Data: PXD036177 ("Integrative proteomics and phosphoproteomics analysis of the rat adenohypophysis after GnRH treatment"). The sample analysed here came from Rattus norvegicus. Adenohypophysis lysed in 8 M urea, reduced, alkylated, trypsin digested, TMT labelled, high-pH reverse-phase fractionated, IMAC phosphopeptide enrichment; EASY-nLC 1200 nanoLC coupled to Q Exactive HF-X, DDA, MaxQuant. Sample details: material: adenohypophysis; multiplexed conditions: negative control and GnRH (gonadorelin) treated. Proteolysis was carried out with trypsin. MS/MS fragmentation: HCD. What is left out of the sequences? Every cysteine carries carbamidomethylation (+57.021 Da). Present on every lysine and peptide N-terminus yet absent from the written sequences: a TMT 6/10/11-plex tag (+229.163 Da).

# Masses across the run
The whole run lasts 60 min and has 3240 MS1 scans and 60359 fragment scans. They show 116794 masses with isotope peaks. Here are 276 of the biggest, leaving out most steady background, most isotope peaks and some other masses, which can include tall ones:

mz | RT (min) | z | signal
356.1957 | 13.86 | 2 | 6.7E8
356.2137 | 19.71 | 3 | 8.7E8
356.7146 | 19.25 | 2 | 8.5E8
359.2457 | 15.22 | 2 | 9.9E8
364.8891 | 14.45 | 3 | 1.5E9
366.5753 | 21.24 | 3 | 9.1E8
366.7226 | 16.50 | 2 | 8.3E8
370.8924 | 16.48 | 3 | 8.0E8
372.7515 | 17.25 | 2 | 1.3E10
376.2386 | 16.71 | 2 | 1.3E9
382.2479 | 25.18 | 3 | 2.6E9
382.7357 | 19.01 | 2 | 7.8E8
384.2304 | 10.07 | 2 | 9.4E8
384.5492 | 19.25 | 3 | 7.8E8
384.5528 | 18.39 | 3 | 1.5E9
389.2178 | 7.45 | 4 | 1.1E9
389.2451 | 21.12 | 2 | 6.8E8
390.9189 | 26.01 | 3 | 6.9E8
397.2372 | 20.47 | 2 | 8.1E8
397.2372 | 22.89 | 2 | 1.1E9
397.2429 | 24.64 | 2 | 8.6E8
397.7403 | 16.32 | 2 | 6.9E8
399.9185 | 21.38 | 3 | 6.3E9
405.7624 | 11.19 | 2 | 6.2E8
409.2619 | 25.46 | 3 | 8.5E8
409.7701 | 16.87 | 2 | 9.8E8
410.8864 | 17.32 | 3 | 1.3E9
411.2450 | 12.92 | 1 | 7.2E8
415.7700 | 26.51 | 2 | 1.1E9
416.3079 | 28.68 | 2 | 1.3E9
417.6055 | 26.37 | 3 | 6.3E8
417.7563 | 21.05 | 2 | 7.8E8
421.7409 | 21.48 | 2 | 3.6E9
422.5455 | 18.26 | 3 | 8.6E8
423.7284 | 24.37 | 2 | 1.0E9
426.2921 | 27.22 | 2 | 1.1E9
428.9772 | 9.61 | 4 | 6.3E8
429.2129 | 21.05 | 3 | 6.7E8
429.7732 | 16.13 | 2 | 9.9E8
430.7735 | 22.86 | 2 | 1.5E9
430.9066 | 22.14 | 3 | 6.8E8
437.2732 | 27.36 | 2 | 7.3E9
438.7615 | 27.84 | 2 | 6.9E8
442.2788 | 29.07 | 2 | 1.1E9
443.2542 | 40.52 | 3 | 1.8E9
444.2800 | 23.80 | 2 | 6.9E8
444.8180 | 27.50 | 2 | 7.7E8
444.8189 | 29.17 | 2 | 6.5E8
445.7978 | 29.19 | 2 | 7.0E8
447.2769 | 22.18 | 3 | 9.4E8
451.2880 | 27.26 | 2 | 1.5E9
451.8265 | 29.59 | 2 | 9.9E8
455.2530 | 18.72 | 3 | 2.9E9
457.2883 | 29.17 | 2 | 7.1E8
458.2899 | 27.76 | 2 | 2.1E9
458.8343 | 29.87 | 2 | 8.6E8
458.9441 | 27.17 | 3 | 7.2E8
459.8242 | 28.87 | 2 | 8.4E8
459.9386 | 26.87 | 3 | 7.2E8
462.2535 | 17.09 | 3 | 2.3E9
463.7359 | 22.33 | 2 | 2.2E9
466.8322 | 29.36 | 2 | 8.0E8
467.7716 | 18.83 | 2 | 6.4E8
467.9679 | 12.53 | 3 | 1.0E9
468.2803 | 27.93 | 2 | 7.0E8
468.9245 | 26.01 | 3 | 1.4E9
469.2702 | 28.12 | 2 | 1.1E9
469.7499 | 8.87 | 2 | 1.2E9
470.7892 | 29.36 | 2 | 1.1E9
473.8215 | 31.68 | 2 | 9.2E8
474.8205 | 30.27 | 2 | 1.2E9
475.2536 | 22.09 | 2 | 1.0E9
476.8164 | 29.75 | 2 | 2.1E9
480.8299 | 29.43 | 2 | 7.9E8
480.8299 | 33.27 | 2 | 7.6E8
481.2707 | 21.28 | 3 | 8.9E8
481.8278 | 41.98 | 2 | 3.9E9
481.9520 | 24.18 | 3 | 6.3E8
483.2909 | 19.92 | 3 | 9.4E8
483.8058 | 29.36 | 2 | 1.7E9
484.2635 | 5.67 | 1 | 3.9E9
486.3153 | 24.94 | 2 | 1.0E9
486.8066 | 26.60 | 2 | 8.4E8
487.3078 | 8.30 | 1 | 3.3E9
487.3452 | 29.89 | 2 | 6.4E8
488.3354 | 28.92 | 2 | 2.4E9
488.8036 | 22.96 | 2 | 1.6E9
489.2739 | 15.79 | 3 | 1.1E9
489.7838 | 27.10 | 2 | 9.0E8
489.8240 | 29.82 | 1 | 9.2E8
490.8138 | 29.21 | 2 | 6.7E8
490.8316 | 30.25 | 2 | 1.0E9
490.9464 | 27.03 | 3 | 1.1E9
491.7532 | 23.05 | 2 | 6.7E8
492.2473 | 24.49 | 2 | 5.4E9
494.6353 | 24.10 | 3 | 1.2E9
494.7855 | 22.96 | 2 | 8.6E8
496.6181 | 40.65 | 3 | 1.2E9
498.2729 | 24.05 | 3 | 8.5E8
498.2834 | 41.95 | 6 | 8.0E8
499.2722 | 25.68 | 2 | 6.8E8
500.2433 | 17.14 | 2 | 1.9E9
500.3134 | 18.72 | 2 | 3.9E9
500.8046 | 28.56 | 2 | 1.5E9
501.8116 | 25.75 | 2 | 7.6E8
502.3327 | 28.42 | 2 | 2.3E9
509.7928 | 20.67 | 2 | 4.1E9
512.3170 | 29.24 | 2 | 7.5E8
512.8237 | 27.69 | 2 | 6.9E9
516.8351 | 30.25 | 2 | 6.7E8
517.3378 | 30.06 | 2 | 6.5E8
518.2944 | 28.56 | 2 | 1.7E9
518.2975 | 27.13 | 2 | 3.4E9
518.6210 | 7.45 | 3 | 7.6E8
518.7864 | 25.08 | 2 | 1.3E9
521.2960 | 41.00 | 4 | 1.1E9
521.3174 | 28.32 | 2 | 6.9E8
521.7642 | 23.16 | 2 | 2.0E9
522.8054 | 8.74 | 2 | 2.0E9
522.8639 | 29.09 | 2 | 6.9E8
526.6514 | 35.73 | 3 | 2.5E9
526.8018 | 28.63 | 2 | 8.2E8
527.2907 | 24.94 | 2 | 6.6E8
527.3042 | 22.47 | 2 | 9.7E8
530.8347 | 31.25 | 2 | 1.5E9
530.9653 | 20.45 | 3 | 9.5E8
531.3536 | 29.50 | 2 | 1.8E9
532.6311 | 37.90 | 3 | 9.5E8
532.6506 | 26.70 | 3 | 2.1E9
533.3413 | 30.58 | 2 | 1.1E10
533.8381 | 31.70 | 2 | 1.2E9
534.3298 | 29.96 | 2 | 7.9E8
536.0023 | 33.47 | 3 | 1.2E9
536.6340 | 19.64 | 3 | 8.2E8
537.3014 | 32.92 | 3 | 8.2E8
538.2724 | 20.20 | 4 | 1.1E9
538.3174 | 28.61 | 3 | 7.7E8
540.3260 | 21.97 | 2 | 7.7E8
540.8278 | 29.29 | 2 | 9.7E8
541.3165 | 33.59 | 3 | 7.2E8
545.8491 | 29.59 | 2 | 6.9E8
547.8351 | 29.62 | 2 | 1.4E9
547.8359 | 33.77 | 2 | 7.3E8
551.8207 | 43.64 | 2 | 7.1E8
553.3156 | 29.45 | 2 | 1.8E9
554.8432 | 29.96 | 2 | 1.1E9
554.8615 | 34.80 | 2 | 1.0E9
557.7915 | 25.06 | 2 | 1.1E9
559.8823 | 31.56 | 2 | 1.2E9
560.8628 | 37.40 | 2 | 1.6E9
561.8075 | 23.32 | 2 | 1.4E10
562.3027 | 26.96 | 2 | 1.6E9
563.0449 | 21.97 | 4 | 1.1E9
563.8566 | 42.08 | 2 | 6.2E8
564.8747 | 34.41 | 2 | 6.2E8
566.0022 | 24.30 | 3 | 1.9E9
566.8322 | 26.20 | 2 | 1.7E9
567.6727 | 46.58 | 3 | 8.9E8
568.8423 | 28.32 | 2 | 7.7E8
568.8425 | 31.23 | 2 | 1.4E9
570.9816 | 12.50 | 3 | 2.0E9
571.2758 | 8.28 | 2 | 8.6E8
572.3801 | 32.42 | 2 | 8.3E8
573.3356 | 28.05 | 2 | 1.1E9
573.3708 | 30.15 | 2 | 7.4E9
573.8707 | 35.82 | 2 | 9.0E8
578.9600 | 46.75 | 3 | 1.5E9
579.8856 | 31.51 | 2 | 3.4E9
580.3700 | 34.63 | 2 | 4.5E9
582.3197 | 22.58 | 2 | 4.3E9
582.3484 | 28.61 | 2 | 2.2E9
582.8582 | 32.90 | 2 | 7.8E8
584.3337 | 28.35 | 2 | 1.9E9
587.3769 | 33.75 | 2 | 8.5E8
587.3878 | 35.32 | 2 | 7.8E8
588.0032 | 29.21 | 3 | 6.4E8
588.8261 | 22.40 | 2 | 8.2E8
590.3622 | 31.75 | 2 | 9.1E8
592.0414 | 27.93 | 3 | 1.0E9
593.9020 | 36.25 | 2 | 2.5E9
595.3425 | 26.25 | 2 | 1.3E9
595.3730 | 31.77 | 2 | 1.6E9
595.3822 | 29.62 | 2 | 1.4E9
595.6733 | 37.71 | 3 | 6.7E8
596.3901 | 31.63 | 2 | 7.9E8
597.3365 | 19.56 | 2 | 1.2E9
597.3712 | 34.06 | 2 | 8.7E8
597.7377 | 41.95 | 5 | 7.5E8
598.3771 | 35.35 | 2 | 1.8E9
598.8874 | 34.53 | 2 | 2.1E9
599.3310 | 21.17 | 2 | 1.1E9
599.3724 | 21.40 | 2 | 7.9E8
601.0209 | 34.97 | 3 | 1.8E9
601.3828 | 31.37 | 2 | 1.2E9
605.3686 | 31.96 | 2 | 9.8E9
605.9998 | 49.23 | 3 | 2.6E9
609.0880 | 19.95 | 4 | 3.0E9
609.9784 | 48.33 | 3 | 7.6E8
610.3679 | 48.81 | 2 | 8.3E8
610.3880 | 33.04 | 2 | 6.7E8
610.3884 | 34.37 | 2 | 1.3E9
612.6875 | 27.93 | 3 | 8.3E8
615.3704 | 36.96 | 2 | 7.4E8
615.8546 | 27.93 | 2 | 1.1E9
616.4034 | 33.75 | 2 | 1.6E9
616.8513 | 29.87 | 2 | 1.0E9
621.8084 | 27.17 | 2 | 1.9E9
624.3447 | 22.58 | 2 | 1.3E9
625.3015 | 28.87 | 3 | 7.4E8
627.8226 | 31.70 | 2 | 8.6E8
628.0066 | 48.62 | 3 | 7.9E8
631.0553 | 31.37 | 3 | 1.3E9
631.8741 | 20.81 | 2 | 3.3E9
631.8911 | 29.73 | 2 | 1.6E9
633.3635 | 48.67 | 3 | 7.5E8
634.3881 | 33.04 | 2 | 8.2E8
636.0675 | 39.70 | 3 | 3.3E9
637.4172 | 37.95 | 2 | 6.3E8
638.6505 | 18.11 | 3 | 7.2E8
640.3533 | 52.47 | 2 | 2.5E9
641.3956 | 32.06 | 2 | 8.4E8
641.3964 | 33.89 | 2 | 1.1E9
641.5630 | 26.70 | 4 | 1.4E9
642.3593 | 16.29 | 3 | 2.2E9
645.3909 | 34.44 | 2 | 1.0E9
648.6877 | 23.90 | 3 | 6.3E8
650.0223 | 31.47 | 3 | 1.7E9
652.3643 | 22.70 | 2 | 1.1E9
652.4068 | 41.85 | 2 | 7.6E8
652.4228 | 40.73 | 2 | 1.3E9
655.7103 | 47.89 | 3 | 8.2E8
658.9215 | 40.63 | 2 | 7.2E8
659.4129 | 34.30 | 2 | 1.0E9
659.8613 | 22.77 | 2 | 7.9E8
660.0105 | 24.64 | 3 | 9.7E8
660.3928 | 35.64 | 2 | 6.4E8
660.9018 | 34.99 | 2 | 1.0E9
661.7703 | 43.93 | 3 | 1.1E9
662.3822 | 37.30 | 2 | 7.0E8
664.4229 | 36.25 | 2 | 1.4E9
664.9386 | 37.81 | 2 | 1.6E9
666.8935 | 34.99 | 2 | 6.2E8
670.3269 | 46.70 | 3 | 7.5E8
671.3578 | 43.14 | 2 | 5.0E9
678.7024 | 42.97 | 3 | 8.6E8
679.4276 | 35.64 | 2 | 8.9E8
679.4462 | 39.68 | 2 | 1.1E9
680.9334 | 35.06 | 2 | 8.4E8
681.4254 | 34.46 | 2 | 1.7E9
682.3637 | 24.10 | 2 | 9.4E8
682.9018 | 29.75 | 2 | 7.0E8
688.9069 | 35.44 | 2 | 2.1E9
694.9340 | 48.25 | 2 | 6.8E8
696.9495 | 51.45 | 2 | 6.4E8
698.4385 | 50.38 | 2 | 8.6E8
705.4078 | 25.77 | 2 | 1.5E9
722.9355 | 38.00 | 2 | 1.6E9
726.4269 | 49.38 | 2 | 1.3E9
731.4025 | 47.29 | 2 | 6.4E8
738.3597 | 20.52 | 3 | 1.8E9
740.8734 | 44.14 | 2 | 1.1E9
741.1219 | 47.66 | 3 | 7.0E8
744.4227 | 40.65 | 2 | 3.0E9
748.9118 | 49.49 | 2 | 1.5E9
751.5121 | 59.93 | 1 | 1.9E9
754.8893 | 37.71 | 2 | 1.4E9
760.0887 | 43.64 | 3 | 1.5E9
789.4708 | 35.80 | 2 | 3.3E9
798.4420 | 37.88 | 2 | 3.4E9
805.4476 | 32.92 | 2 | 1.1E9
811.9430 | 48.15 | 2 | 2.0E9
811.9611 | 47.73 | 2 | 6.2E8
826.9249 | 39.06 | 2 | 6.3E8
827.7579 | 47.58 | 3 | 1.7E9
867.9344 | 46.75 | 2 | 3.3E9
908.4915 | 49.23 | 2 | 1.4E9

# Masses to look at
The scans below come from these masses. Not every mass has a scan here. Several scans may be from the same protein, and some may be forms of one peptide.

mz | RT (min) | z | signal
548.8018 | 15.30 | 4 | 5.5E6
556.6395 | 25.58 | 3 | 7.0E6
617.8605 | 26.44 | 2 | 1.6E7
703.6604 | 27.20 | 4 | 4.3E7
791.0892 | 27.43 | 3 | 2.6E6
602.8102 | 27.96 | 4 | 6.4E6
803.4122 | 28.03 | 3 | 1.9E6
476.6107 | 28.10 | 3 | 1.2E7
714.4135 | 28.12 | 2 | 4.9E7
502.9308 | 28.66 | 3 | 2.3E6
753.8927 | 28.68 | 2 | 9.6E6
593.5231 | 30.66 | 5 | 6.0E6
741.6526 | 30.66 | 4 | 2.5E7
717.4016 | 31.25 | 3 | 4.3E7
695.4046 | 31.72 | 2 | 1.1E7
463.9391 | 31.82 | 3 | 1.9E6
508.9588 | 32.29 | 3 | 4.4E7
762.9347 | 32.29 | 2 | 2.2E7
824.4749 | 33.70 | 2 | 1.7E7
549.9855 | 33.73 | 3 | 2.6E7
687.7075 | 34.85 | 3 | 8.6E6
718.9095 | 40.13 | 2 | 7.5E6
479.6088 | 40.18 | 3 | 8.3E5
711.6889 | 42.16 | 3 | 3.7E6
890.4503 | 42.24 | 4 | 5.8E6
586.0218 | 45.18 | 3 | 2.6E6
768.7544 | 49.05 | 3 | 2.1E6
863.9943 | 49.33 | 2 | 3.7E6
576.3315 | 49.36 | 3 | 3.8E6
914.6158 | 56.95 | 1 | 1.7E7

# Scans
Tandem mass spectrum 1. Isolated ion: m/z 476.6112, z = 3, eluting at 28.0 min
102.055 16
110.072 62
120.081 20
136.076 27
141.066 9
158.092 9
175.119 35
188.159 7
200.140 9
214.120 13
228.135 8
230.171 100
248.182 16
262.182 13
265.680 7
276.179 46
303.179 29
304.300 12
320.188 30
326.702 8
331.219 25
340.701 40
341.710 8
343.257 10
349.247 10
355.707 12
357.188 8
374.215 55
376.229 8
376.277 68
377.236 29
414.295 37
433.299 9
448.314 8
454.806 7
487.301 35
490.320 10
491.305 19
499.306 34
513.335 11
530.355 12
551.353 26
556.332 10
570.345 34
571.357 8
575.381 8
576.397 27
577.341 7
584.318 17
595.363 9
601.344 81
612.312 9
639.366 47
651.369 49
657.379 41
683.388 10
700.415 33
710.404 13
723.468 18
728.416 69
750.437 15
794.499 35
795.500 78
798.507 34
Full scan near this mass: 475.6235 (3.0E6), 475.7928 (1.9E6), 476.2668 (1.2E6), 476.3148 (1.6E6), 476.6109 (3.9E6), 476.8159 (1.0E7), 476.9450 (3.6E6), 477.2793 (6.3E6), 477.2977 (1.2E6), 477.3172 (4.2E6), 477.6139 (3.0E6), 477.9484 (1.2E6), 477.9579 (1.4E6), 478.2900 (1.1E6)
Peptide: TPAASAVNLAGAR
Estimated confidence: firm
Lower-ranked matches: none
Peaks accounted for:
158.092: y1-NH3
175.119: y1
230.171: intact tag
303.179: y3
331.219: b1
357.188: y4-NH3
374.215: y4
487.301: y5
499.306: b3
570.345: b4
584.318: y6-NH3
601.344: y6
639.366: b5-H2O
657.379: b5
683.388: y7-NH3
700.415: y7
710.404: b6-H2O
728.416: b6

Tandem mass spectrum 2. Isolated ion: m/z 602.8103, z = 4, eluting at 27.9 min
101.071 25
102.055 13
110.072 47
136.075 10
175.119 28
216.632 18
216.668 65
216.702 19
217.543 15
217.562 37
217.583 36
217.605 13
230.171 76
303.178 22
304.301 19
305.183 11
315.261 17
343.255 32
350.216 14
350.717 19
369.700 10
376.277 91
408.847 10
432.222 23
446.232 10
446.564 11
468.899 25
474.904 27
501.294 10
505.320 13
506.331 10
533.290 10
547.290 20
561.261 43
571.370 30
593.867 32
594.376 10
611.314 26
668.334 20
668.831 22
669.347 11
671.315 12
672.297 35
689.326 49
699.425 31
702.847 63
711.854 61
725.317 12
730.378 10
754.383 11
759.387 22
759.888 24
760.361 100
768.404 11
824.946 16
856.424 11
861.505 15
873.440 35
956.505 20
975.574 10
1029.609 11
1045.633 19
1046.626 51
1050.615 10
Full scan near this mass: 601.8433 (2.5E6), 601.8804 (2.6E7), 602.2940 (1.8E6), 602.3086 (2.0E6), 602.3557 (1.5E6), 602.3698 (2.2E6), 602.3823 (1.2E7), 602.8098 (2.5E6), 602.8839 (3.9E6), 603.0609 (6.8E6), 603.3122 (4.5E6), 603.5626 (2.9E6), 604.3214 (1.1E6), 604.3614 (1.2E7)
Peptide: IHEEFAHQNSLLAQEEQR
Estimated confidence: firm
Lower-ranked matches: none
Peaks accounted for:
101.071: immonium Q
102.055: immonium E
110.072: immonium H
175.119: y1
230.171: intact tag
303.178: y2
305.183: b3²⁺
315.261: a1
343.255: b1
369.700: b4²⁺
432.222: y3
474.904: b10³⁺
547.290: b7²⁺
561.261: y4
611.314: b8²⁺
668.334: b9²⁺
668.831: b9²⁺ isotope
671.315: y5-H2O
672.297: y5-NH3
689.326: y5
702.847: b10-H2O²⁺
711.854: b10²⁺
759.387: b11-H2O²⁺
759.888: b11-NH3²⁺
760.361: y6
768.404: b11²⁺
824.946: b12²⁺
856.424: y7-NH3
873.440: y7
956.505: b6

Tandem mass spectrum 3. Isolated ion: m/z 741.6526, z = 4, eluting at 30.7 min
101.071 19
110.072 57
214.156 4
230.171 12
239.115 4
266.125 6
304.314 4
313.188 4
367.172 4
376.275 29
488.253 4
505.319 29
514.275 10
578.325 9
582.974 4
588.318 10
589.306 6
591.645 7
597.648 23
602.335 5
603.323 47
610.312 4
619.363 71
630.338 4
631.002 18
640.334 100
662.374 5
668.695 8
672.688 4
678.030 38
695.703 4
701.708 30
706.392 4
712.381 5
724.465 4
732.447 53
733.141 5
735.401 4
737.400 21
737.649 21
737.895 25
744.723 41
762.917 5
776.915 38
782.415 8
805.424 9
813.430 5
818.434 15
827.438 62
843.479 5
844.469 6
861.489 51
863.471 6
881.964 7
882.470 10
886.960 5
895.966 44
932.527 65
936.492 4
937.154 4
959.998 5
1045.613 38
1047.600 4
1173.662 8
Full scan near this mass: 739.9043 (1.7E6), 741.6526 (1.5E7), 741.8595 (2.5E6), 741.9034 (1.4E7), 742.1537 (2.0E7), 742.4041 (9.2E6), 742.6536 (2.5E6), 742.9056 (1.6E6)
Peptide: EETPGQRPVVTETHQLAELNEK
Estimated confidence: firm
Lower-ranked matches: none
Peaks accounted for:
101.071: immonium Q
110.072: immonium H
230.171: intact tag
239.115: int(TH)
266.125: int(HQ)
313.188: int(QLA)
367.172: int(THQ)
376.275: y1
488.253: b2
505.319: y2
514.275: b7²⁺
589.306: b3
597.648: b14³⁺
602.335: y3-NH3
603.323: b9-H2O²⁺
619.363: y3
640.334: b15³⁺
678.030: b16³⁺
701.708: b17³⁺
706.392: y10²⁺
732.447: y4
737.400: p-NH3⁴⁺
737.649: p-NH3⁴⁺ isotope
737.895: p-NH3⁴⁺ 2nd isotope
744.723: b18³⁺
776.915: b12²⁺
782.415: b19³⁺
818.434: b13-H2O²⁺
827.438: b13²⁺
843.479: y5-H2O
844.469: y5-NH3
861.489: y5
886.960: b14-H2O²⁺
895.966: b14²⁺
932.527: y6
959.998: b15²⁺
1045.613: y7
1173.662: y8

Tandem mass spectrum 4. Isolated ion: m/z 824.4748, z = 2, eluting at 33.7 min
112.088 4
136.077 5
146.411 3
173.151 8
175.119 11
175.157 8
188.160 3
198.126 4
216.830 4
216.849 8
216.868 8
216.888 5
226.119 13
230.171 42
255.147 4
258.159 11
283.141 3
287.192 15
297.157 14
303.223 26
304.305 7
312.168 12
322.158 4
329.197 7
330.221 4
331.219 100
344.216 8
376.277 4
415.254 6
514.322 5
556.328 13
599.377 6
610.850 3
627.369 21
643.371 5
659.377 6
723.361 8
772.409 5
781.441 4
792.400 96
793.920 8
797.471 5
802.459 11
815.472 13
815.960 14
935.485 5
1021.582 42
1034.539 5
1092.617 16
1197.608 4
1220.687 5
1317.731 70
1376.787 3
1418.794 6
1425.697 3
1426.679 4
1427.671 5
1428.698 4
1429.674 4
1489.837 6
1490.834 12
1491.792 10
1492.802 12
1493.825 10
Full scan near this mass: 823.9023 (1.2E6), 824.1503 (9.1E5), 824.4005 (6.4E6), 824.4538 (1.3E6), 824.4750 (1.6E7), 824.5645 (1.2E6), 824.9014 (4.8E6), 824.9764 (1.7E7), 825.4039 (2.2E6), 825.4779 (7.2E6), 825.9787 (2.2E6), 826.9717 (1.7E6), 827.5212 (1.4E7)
Peptide: TPQAPTPANLVGPR
Estimated confidence: firm
Lower-ranked matches: none
Peaks accounted for:
112.088: immonium R-NH3
175.119: y1
198.126: int(PQ-CO)
226.119: int(PQ)
230.171: intact tag
255.147: y2-NH3
283.141: int(PAN)
297.157: int(PQA)
303.223: a1
312.168: y3-NH3
329.197: y3
331.219: b1
556.328: b3
599.377: a4
627.369: b4
815.472: p-H2O²⁺
815.960: p-NH3²⁺
1021.582: y10
1092.617: y11
1220.687: b10
1317.731: y13
1376.787: b12
Probably mixed in: NAVEEYVYEM(ox)R, charge 2, m/z 824.40; its peaks: y2 322.158, b2 415.254, b3 514.322, b5 772.409, b7 1034.539, b8 1197.608

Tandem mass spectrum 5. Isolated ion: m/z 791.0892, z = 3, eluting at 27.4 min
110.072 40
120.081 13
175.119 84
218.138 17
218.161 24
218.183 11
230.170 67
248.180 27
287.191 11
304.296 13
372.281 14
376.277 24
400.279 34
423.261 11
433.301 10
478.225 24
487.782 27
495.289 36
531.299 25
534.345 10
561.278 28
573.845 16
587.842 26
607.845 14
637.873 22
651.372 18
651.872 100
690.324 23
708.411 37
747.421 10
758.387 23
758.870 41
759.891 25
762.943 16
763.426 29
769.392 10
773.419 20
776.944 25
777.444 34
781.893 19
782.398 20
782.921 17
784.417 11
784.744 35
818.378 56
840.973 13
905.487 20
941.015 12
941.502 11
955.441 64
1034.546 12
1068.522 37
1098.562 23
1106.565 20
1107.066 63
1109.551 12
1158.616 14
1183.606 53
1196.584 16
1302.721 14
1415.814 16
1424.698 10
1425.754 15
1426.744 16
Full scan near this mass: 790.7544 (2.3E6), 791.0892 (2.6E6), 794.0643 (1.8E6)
Peptide: EKEESLQLHQEAWER with an M+1 precursor
Estimated confidence: firm
Lower-ranked matches: none
Peaks accounted for:
110.072: immonium H
175.119: y1
230.170: intact tag
423.261: b3²⁺
478.225: y7²⁺
487.782: b4²⁺
531.299: b5²⁺
561.278: y4
587.842: b6²⁺
651.872: b7²⁺
690.324: y5
708.411: b8²⁺
776.944: b9²⁺
777.444: b9²⁺ isotope
784.744: p-H2O³⁺
818.378: y6
840.973: b10²⁺
905.487: b11²⁺
941.015: b12²⁺
955.441: y7
1068.522: y8
1098.562: b14²⁺
1196.584: y9
1302.721: b7
1415.814: b8

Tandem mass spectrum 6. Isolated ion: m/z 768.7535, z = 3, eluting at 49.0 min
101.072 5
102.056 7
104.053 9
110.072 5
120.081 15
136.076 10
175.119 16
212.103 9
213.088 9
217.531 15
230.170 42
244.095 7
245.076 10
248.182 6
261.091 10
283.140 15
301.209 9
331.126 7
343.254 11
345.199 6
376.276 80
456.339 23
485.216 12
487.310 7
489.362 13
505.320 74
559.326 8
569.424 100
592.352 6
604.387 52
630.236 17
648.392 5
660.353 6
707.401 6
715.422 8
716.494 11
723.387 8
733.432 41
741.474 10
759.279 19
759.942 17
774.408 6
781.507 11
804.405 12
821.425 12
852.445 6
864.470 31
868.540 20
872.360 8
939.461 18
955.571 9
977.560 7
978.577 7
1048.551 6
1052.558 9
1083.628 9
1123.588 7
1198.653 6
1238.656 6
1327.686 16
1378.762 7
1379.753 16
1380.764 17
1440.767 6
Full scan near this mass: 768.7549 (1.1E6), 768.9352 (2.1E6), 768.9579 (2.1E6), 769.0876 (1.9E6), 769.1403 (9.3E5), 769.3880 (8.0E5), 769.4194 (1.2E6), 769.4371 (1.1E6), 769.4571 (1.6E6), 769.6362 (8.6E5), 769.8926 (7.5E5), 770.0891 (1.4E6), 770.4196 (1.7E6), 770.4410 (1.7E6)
Peptide: ILLPN(deam)SSQDELMEVEK
Estimated confidence: good
Lower-ranked matches: none
Peaks accounted for:
101.072: immonium Q
102.056: immonium E
104.053: immonium M
213.088: int(PN(deam))
230.170: intact tag
244.095: int(QD)
245.076: int(DE)
261.091: int(ME)
331.126: int(SQD)
343.254: b1
376.276: y1
456.339: b2
487.310: y2-H2O
505.320: y2
569.424: b3
604.387: y3
630.236: int(PN(deam)SSQD)
715.422: y4-H2O
733.432: y4
781.507: b5
864.470: y5
868.540: b6
955.571: b7
977.560: y6
1083.628: b8
1198.653: b9
1327.686: b10
1440.767: b11

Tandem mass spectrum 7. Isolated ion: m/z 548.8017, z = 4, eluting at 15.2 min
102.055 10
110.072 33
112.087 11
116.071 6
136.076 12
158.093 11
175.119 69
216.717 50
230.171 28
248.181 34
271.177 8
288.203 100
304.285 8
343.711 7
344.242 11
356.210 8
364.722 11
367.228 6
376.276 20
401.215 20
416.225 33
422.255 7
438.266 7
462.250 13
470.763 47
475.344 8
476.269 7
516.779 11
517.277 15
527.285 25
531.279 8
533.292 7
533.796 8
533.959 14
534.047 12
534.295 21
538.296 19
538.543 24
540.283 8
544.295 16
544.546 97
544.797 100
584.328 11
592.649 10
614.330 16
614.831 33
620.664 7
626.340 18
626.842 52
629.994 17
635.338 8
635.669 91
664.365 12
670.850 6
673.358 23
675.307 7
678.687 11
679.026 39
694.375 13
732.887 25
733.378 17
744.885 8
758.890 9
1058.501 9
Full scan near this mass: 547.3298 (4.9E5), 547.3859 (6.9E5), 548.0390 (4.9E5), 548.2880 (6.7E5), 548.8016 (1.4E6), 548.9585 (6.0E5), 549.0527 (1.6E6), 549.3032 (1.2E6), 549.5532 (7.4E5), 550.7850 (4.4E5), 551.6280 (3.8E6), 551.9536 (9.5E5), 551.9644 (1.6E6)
Peptide: RGERPDYKGEEELR
Estimated confidence: tentative
Lower-ranked matches: none
Peaks accounted for:
102.055: immonium E
112.087: immonium R-NH3
136.076: immonium Y
158.093: y1-NH3
175.119: y1
230.171: intact tag
271.177: y2-NH3
288.203: y2
356.210: b4-NH3²⁺
364.722: b4²⁺
462.250: b6-NH3²⁺
470.763: b6²⁺
544.295: p-H2O⁴⁺
544.546: p-NH3⁴⁺
544.797: p-NH3⁴⁺ isotope
592.649: b11³⁺
626.842: y8²⁺
635.669: b12³⁺
673.358: b13³⁺
732.887: y10²⁺

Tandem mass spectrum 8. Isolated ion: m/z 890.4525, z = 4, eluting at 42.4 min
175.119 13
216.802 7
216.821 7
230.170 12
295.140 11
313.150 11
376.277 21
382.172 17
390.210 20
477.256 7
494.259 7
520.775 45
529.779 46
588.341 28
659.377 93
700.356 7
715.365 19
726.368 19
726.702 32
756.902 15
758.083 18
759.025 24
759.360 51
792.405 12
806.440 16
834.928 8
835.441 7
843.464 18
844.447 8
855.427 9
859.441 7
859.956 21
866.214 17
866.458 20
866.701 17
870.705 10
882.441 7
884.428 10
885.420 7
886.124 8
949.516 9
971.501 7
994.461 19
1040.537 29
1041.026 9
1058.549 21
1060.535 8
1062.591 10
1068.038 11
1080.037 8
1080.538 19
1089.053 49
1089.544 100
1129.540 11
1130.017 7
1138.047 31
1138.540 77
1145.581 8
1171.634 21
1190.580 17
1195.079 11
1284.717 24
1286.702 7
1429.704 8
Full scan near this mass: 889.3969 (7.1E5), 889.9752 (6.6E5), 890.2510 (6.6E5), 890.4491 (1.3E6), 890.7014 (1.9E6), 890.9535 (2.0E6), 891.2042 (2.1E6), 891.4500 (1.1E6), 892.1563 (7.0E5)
Peptide: MVQAPSQSLLPPAQDRPRS(ph)PVPSAFSDQSR
Estimated confidence: good
Lower-ranked matches: none
Peaks accounted for:
175.119: y1
230.170: intact tag
295.140: int(PSQ-H2O)
313.150: int(PSQ)
390.210: y3
588.341: b3
659.377: b4
759.025: y20³⁺
759.360: y20³⁺ isotope
834.928: y15-H3PO4²⁺
843.464: b6
994.461: y9
1040.537: b8-H2O
1058.549: b8
1089.053: y20-H3PO4²⁺
1138.047: y20²⁺
1138.540: y20²⁺ isotope
1145.581: y21-H3PO4²⁺
1171.634: b9
1190.580: y11
1284.717: b10

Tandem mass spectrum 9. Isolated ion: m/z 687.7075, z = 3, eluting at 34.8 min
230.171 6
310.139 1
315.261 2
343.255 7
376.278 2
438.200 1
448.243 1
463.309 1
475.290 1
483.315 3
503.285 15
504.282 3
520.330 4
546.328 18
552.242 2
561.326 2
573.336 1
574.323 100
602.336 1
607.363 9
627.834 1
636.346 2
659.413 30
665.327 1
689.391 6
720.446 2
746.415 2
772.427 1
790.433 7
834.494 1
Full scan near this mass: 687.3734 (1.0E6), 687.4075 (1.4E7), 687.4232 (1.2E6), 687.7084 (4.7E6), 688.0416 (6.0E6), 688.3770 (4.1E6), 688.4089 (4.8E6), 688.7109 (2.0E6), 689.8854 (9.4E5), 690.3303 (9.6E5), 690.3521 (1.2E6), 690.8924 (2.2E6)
Peptide: SMLQTPPDQNLSGSK
Estimated confidence: firm
Lower-ranked matches: none
Peaks accounted for:
230.171: intact tag
376.278: y1
448.243: b2
463.309: y2
520.330: y3
561.326: b3
607.363: y4
627.834: y10-NH3²⁺
636.346: y10²⁺
689.391: b4
720.446: y5
772.427: b5-H2O
790.433: b5
834.494: y6

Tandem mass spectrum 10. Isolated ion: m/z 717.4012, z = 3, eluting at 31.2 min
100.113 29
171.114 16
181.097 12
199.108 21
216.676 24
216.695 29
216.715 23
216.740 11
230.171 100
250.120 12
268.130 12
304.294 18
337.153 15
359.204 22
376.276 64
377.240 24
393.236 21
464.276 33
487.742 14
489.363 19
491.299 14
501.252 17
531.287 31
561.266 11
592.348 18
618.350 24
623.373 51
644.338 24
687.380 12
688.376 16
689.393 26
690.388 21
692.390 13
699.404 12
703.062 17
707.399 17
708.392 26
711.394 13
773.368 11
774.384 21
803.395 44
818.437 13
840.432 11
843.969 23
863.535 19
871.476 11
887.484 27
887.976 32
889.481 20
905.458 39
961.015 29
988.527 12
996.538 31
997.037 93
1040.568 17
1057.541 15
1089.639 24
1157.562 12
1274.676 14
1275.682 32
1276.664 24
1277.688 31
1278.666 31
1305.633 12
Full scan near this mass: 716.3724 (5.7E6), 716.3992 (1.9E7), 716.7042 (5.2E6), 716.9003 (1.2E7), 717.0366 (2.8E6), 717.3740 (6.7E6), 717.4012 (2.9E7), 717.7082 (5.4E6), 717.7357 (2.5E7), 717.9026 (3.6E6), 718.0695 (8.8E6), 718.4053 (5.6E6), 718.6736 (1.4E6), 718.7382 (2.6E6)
Peptide: FSPTQDRPESSTVLK
Estimated confidence: firm
Lower-ranked matches: none
Peaks accounted for:
230.171: intact tag
376.276: y1
377.240: b1
464.276: b2
489.363: y2
531.287: b7²⁺
623.373: y9²⁺
644.338: b9²⁺
711.394: p-H2O³⁺
773.368: b12-NH3²⁺
843.969: y13²⁺
863.535: y6
887.484: y14²⁺
887.976: b14²⁺
905.458: b6
1089.639: y8

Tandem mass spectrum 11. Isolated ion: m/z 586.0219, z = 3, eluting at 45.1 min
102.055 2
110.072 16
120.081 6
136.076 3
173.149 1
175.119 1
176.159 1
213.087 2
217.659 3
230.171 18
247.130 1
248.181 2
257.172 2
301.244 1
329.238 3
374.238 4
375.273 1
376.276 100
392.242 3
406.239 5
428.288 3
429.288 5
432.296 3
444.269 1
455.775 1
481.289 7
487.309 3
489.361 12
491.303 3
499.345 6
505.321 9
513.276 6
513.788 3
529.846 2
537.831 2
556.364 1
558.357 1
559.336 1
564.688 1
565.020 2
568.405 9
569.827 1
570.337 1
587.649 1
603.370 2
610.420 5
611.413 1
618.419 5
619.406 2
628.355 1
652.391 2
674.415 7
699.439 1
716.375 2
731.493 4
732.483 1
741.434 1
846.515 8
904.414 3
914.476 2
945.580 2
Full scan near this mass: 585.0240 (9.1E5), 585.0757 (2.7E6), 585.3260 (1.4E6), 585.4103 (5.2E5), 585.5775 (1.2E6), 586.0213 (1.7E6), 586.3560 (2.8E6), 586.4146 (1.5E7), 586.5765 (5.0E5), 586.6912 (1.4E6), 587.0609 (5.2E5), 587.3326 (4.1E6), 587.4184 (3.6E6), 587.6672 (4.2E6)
Peptide: M(ox)LLAHVDLIEK
Estimated confidence: firm
Lower-ranked matches: none
Peaks accounted for:
102.055: immonium E
110.072: immonium H
230.171: intact tag
376.276: y1
406.239: b5²⁺
455.775: b6²⁺
487.309: y2-H2O
505.321: y2
564.688: p-CH4SO³⁺
565.020: p-CH4SO³⁺ isotope
569.827: b8²⁺
603.370: b3
674.415: b4
731.493: y4
846.515: y5
945.580: y6

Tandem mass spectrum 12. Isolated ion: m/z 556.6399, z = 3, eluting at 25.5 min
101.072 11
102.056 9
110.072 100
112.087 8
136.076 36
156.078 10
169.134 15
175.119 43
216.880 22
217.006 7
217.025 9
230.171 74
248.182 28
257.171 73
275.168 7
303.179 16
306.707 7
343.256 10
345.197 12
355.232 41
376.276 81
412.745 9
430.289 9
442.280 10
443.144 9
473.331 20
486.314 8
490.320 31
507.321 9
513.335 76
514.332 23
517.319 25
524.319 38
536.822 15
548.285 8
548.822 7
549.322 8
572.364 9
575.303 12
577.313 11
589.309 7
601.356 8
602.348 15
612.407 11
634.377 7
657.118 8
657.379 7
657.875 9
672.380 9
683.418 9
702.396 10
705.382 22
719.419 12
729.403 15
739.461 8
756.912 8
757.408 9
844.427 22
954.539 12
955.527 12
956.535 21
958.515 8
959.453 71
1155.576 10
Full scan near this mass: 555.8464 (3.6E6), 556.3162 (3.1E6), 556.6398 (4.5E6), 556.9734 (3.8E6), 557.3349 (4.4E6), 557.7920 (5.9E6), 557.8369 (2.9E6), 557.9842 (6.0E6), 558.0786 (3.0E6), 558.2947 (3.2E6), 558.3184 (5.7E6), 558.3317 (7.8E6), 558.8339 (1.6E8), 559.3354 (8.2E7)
Peptide: LSSPDDDPVHK
Estimated confidence: firm
Lower-ranked matches: none
Peaks accounted for:
110.072: immonium H
230.171: intact tag
257.171: y2²⁺
306.707: y3²⁺
343.256: b1
355.232: y4²⁺
376.276: y1
412.745: y5²⁺
430.289: b2
443.144: int(PDDD)
513.335: y2
517.319: b3
612.407: y3
729.403: b5
844.427: b6
959.453: b7
1155.576: b9

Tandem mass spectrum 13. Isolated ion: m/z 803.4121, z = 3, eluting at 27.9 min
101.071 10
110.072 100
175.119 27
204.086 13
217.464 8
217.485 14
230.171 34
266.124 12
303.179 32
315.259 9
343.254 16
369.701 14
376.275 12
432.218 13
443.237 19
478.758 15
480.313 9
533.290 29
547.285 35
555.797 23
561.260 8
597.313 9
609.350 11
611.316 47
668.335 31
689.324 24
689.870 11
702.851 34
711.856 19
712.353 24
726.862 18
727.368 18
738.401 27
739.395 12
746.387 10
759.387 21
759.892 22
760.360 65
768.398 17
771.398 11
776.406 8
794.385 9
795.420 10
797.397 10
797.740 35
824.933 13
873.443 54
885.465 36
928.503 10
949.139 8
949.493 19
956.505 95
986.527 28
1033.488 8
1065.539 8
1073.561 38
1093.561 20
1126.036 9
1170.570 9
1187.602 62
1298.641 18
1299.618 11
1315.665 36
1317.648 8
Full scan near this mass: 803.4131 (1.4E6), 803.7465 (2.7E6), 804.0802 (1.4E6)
The same neutral mass as scan 2, at another charge and at about the same time. Shared peaks include scan 2's b12²⁺, y1, y2, y3, y4, y5, y6 and y7.
Peptide: IHEEFAHQNSLLAQEEQR
Estimated confidence: firm
Lower-ranked matches: none
Peaks accounted for:
101.071: immonium Q
110.072: immonium H
175.119: y1
230.171: intact tag
266.124: int(HQ)
303.179: y2
315.259: a1
343.254: b1
369.701: b4²⁺
432.218: y3
443.237: b5²⁺
478.758: b6²⁺
480.313: b2
547.285: b7²⁺
561.260: y4
609.350: b3
611.316: b8²⁺
668.335: b9²⁺
689.324: y5
702.851: b10-H2O²⁺
711.856: b10²⁺
712.353: b10²⁺ isotope
726.862: y12²⁺
727.368: y12²⁺ isotope
738.401: b4
759.387: b11-H2O²⁺
759.892: b11-NH3²⁺
760.360: y6
768.398: b11²⁺
797.397: p-H2O³⁺
797.740: p-NH3³⁺
824.933: b12²⁺
873.443: y7
885.465: b5
956.505: b6
986.527: y8
1033.488: y17²⁺
1073.561: y9
1093.561: b7
1170.570: y10-NH3
1187.602: y10
1298.641: y11-NH3
1315.665: y11
1317.648: b9-H2O

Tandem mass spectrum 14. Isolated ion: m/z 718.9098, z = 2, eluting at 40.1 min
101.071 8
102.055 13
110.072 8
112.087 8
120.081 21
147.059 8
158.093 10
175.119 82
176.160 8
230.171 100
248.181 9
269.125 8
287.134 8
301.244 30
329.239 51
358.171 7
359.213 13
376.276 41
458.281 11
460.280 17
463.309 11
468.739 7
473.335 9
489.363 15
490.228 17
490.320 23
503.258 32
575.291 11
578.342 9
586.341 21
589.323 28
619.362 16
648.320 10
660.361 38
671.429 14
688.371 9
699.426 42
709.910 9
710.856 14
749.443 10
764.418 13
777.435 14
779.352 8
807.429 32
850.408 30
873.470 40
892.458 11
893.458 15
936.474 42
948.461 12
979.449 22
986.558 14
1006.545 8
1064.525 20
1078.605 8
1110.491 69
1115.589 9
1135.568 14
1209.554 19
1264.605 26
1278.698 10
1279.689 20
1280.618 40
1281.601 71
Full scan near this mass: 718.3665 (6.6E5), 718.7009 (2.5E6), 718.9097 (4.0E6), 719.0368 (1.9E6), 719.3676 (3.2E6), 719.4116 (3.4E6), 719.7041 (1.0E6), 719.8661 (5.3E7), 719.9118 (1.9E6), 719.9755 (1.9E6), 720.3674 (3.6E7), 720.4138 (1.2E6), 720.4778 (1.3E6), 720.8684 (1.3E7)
Peptide: ESEIMELK
Estimated confidence: good
Lower-ranked matches: none
Peaks accounted for:
102.055: immonium E
230.171: intact tag
359.213: b1
376.276: y1
489.363: y2
575.291: b3
688.371: b4
709.910: p-H2O²⁺
749.443: y4
948.461: b6
1078.605: y7
Probably mixed in: VMEAFEQAER, charge 2, m/z 719.87; its peaks: y1 175.119, b2 460.280, y4 503.258, b3 589.323, b4 660.361, b5 807.429, y7 850.408, b6 936.474, y8 979.449, b7 1064.525, y9 1110.491, b8 1135.568, b9 1264.605

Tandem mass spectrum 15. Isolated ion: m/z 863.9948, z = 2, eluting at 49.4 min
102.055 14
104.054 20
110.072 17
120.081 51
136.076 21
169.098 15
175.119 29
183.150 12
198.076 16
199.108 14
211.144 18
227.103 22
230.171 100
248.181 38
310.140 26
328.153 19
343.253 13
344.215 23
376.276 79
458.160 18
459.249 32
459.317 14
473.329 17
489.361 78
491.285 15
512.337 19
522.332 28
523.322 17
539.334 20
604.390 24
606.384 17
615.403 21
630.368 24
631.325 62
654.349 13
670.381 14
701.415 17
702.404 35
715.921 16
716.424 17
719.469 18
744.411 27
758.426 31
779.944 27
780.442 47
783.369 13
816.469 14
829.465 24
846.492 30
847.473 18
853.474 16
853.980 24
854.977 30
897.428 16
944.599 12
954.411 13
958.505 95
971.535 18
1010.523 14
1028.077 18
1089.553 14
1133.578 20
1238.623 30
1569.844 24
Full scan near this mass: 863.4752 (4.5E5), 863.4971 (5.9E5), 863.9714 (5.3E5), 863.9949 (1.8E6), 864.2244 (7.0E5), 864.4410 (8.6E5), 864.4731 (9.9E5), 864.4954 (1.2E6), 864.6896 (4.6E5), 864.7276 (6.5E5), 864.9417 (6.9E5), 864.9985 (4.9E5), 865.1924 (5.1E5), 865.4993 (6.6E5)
Peptide: NFYENLIDLK
Estimated confidence: firm
Lower-ranked matches: none
Peaks accounted for:
102.055: immonium E
120.081: immonium F
136.076: immonium Y
230.171: intact tag
344.215: b1
376.276: y1
489.361: y2
491.285: b2
604.390: y3
654.349: b3
854.977: p-H2O²⁺
897.428: b5
944.599: y6
1010.523: b6
1238.623: b8

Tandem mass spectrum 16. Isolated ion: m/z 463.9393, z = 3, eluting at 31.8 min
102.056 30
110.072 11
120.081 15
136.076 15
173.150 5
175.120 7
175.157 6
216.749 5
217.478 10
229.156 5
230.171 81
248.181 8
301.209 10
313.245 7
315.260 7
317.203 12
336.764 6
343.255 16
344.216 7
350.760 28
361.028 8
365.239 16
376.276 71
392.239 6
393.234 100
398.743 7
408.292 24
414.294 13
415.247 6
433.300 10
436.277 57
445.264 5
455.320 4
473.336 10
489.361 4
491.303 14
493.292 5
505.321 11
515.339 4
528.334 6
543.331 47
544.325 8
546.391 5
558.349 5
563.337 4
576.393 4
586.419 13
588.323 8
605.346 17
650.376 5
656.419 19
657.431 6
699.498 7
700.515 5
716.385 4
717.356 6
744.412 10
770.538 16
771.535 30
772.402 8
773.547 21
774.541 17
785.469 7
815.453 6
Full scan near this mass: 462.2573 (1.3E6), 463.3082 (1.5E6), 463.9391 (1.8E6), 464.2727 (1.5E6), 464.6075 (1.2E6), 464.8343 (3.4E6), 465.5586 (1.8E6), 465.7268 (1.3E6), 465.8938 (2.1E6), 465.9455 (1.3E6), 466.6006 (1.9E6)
Peptide: ALELENDK
Estimated confidence: firm
Lower-ranked matches: none
Peaks accounted for:
102.056: immonium E
230.171: intact tag
301.209: b1
376.276: y1
414.294: b2
491.303: y2
515.339: a3
543.331: b3
588.323: y3-NH3
605.346: y3
656.419: b4
716.385: y4-H2O
717.356: y4-NH3
785.469: b5

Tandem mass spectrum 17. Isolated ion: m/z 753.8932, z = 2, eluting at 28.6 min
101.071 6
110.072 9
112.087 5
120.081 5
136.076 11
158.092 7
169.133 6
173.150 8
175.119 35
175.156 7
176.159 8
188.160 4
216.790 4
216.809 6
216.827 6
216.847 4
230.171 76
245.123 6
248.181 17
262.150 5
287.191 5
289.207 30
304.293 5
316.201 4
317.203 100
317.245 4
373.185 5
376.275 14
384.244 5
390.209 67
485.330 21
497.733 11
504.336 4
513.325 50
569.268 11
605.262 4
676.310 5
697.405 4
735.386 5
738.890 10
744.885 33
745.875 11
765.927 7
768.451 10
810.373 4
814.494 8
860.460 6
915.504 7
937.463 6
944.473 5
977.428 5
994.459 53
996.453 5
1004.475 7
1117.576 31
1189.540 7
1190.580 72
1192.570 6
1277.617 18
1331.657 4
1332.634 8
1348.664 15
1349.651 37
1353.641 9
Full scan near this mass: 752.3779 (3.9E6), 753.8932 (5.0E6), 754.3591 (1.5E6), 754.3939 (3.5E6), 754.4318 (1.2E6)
Compared with scan 8, the neutral mass is about 2052.01 Da lighter. Shared peaks include scan 8's y1, y3, y9 and y11.
Peptide: SPVPSAFSDQSR
Estimated confidence: firm
Lower-ranked matches: none
Peaks accounted for:
101.071: immonium Q
112.087: immonium R-NH3
120.081: immonium F
158.092: y1-NH3
175.119: y1
230.171: intact tag
245.123: y2-NH3
262.150: y2
289.207: a1
317.203: b1
373.185: y3-NH3
390.209: y3
485.330: a3
497.733: y9²⁺
513.325: b3
697.405: b5
744.885: p-H2O²⁺
768.451: b6
810.373: y7
915.504: b7
977.428: y9-NH3
994.459: y9
1117.576: b9
1190.580: y11

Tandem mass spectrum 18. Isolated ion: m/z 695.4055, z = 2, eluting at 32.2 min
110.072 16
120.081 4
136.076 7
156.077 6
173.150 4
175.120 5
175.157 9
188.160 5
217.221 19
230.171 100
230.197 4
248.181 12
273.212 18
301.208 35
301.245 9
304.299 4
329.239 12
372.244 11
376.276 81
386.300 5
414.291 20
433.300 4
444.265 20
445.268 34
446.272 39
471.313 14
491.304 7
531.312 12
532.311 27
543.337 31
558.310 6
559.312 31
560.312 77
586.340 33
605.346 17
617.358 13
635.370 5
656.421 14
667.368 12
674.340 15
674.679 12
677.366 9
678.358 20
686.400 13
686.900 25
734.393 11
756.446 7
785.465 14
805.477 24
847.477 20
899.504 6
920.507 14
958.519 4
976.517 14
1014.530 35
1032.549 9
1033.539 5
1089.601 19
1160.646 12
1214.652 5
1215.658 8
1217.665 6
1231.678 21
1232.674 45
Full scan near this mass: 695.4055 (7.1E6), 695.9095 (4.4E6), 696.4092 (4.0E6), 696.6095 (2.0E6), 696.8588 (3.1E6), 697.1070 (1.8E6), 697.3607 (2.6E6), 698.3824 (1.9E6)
Same neutral mass as scan 16, at another charge and at about the same time. Shared peaks include scan 16's b1, b2, b3, b4, b5, y1, y2 and y3.
Peptide: ALELENDK
Estimated confidence: firm
Lower-ranked matches: none
Peaks accounted for:
230.171: intact tag
273.212: a1
301.208: b1
376.276: y1
386.300: a2
414.291: b2
491.304: y2
543.337: b3
605.346: y3
656.421: b4
686.400: p-H2O²⁺
686.900: p-NH3²⁺
734.393: y4
785.465: b5
847.477: y5
899.504: b6
958.519: y6-H2O
976.517: y6
1014.530: b7
1089.601: y7

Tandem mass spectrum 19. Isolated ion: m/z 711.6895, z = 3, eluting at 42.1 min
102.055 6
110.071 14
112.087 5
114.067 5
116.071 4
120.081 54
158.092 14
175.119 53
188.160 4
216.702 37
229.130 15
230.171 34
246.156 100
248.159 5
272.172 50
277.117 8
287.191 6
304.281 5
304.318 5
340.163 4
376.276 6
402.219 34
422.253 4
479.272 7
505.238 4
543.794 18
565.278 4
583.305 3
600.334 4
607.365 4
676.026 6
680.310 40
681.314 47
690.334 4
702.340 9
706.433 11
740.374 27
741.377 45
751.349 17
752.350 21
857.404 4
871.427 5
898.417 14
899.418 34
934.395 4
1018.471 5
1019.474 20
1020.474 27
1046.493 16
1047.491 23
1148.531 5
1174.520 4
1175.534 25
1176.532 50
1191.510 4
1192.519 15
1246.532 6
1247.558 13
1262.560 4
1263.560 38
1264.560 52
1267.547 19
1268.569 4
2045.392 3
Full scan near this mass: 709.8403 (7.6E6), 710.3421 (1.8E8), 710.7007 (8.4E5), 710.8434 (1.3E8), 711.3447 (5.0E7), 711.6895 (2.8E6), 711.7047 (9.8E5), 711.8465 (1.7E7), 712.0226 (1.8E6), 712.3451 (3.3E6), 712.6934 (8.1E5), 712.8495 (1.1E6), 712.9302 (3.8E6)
Peptide: LTYVHNELASMEEDPR
Estimated confidence: firm
Lower-ranked matches: none
Peaks accounted for:
102.055: immonium E
110.071: immonium H
112.087: immonium R-NH3
158.092: y1-NH3
175.119: y1
230.171: intact tag
272.172: y2
422.253: b5²⁺
479.272: b6²⁺
543.794: b7²⁺
600.334: b8²⁺
607.365: b3
706.433: b4
934.395: y8
Probably mixed in: GDYDAFFEAR, charge 2, m/z 710.34; its peaks: y2 246.156, b2 402.219, b3 565.278, b4 680.310, y6 740.374, b5 751.349, b6 898.417, b8 1174.520

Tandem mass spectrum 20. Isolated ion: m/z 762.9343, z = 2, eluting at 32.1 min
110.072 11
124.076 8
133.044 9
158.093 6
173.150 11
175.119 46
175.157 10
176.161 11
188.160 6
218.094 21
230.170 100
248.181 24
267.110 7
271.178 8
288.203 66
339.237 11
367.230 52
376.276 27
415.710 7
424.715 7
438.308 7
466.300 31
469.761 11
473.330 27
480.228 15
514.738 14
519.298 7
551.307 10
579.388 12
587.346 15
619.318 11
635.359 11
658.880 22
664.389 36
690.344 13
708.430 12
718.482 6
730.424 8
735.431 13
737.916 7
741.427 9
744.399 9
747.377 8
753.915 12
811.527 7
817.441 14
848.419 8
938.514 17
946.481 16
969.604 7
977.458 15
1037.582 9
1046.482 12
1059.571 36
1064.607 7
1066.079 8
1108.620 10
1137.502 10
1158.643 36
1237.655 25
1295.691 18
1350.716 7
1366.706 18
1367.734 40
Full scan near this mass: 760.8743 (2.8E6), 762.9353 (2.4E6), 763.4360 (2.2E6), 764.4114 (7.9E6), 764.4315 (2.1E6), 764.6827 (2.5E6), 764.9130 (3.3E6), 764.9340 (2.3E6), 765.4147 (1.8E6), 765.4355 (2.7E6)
Peptide: HVLETEVAELR
Estimated confidence: firm
Lower-ranked matches: none
Peaks accounted for:
110.072: immonium H
158.093: y1-NH3
175.119: y1
230.170: intact tag
271.178: y2-NH3
288.203: y2
339.237: a1
367.230: b1
438.308: a2
466.300: b2
469.761: b6²⁺
519.298: b7²⁺
579.388: b3
587.346: y5
708.430: b4
817.441: y7
938.514: b6
946.481: y8
1037.582: b7
1059.571: y9
1108.620: b8
1158.643: y10
1237.655: b9

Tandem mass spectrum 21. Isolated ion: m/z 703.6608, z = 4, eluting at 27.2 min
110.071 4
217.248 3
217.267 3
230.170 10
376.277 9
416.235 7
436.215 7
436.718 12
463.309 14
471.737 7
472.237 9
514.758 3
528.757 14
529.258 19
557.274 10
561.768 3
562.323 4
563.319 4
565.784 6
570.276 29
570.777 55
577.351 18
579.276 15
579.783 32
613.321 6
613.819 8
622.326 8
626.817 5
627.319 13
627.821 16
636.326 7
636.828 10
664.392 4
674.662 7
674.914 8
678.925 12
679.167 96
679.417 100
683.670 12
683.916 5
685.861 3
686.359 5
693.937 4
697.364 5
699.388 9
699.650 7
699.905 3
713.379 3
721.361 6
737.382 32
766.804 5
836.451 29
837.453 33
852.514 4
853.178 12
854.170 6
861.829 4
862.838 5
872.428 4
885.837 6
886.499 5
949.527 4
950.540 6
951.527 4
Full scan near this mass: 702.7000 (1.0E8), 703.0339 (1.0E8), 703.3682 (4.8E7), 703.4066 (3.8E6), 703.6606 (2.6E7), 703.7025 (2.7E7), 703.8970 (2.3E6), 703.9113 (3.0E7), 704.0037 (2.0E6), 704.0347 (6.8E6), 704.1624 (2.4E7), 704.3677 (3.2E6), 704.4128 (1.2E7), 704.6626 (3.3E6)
Peptide: not identified

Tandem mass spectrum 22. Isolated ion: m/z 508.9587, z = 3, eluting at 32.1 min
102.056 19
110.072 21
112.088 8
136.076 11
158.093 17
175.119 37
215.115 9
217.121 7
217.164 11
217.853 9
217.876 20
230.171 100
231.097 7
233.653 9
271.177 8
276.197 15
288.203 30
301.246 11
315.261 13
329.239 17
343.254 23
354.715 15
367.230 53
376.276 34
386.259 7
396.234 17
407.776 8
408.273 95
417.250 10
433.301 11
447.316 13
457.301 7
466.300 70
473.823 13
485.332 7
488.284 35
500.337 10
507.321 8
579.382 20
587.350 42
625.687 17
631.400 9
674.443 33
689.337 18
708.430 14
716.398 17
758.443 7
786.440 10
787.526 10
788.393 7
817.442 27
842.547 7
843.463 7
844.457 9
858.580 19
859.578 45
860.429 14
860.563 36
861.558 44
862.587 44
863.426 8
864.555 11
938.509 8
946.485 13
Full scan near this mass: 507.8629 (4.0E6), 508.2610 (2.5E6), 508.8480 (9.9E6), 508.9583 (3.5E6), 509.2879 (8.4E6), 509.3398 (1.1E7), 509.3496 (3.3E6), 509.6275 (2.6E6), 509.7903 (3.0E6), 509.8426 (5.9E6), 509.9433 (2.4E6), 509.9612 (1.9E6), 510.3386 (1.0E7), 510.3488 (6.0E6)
The same neutral mass as scan 20, at another charge and at about the same time. The peaks in common include that scan's b3, b4, b6, y1, y2, y5, y7 and y8.
Peptide: HVLETEVAELR
Estimated confidence: firm
Lower-ranked matches: none
Peaks accounted for:
102.056: immonium E
110.072: immonium H
112.088: immonium R-NH3
158.093: y1-NH3
175.119: y1
230.171: intact tag
233.653: b2²⁺
271.177: y2-NH3
288.203: y2
354.715: b4²⁺
367.230: b1
396.234: b5-H2O²⁺
417.250: y3
466.300: b2
488.284: y4
579.382: b3
587.350: y5
708.430: b4
716.398: y6
817.442: y7
938.509: b6
946.485: y8

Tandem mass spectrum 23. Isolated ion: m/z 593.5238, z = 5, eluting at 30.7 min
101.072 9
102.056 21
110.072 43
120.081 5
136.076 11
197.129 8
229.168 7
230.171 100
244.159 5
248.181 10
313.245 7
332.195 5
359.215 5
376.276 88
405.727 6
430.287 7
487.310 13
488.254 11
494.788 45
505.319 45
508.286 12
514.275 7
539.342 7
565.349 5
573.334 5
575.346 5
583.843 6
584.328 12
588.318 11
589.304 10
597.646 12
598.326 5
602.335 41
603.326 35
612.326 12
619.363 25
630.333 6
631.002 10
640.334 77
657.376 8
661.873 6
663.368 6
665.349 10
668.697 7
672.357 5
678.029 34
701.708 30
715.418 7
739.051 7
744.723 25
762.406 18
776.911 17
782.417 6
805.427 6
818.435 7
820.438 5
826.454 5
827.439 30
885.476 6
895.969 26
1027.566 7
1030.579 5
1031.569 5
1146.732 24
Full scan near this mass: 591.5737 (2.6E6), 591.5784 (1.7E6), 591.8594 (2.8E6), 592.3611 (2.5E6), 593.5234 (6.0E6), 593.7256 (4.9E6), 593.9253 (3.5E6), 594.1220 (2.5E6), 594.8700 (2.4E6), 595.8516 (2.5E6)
The same neutral mass as scan 3, in a different charge state and at about the same time. The peaks in common include that scan's b15³⁺, b16³⁺, b17³⁺, b18³⁺, b19³⁺, y1, y2 and y3.
Peptide: EETPGQRPVVTETHQLAELNEK
Estimated confidence: firm
Lower-ranked matches: none
Peaks accounted for:
101.072: immonium Q
102.056: immonium E
110.072: immonium H
197.129: int(PV)
230.171: intact tag
244.159: y2-H2O²⁺
359.215: b1
376.276: y1
487.310: y2-H2O
488.254: b2
505.319: y2
514.275: b7²⁺
589.304: b3
597.646: b14³⁺
602.335: y3-NH3
603.326: b9-H2O²⁺
619.363: y3
640.334: b15³⁺
661.873: b10²⁺
678.029: b16³⁺
701.708: b17³⁺
715.418: y4-NH3
744.723: b18³⁺
762.406: y11-NH3²⁺
776.911: b12²⁺
782.417: b19³⁺
818.435: b13-H2O²⁺
820.438: b20³⁺
827.439: b13²⁺
895.969: b14²⁺

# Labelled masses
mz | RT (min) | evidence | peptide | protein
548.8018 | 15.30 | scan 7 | RGERPDYKGEEELR (uncertain) | Srrm2, if the peptide is right
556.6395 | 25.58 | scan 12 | LSSPDDDPVHK | Dpp8
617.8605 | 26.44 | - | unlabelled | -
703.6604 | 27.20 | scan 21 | unlabelled | -
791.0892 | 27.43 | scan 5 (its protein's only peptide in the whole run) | EKEESLQLHQEAWER with an M+1 precursor | Upf2 (rests on one peptide)
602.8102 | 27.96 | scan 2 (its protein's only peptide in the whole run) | IHEEFAHQNSLLAQEEQR | Trim21 (rests on one peptide)
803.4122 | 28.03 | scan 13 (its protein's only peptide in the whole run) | IHEEFAHQNSLLAQEEQR | Trim21 (rests on one peptide)
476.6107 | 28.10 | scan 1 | TPAASAVNLAGAR | Srrm2
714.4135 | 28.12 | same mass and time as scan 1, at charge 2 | TPAASAVNLAGAR | Srrm2
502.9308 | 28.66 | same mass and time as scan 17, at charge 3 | SPVPSAFSDQSR | Srrm2
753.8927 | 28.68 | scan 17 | SPVPSAFSDQSR | Srrm2
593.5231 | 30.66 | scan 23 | EETPGQRPVVTETHQLAELNEK | Srrm2
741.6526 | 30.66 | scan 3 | EETPGQRPVVTETHQLAELNEK | Srrm2
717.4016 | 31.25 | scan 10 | FSPTQDRPESSTVLK | Srrm2
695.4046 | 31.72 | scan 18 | ALELENDK | Lmnb2
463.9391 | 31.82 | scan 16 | ALELENDK | Lmnb2
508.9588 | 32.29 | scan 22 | HVLETEVAELR | Lmnb2
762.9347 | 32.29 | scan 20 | HVLETEVAELR | Lmnb2
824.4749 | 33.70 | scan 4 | TPQAPTPANLVGPR | Srrm2
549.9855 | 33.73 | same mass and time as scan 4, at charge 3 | TPQAPTPANLVGPR | Srrm2
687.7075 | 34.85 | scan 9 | SMLQTPPDQNLSGSK | Srrm2
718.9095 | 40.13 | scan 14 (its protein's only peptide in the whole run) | ESEIMELK | Sybu (rests on one peptide)
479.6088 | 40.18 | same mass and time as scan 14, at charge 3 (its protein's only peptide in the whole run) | ESEIMELK | Sybu (rests on one peptide)
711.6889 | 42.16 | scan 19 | LTYVHNELASMEEDPR | Dpp8
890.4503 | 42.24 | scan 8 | MVQAPSQSLLPPAQDRPRS(ph)PVPSAFSDQSR | Srrm2
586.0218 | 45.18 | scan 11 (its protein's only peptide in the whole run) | M(ox)LLAHVDLIEK | DNA-directed RNA polymerases I, II, and III subunit RPABC5 (Q7TPA2) (rests on one peptide)
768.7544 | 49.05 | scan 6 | ILLPN(deam)SSQDELMEVEK | Srrm2
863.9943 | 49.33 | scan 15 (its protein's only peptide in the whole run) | NFYENLIDLK | Upf2 (rests on one peptide)
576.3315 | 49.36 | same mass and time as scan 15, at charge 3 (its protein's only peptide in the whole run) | NFYENLIDLK | Upf2 (rests on one peptide)
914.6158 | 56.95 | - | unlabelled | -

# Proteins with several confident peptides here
- Scans 1, 3, 4, 6, 8, 9, 10, 17 and 23: 8 peptides of Serine/arginine repetitive matrix 2 (Srrm2, A0A8I6A2Y2). These scans cover residues 109-130, 971-985, 1152-1166, 1190-1205, 2245-2257, 2285-2298 and 2389-2418 of its 2707 residues. Scan 7 may belong here too.
- Scans 5 and 15: 2 peptides of UPF2, regulator of nonsense mediated mRNA decay (Upf2, A0ABK0L3P4). These scans cover residues 130-144 and 473-482 of its 1277 residues.
- Scans 12 and 19: 2 peptides of dipeptidyl-peptidase IV (Dpp8, A6J5D8). These scans cover residues 243-258 and 596-606 of its 892 residues.
- Scans 16, 18, 20 and 22: 2 peptides of Lamin B2 (Lmnb2, D3ZLC1). These scans cover residues 62-69 and 167-177 of its 640 residues.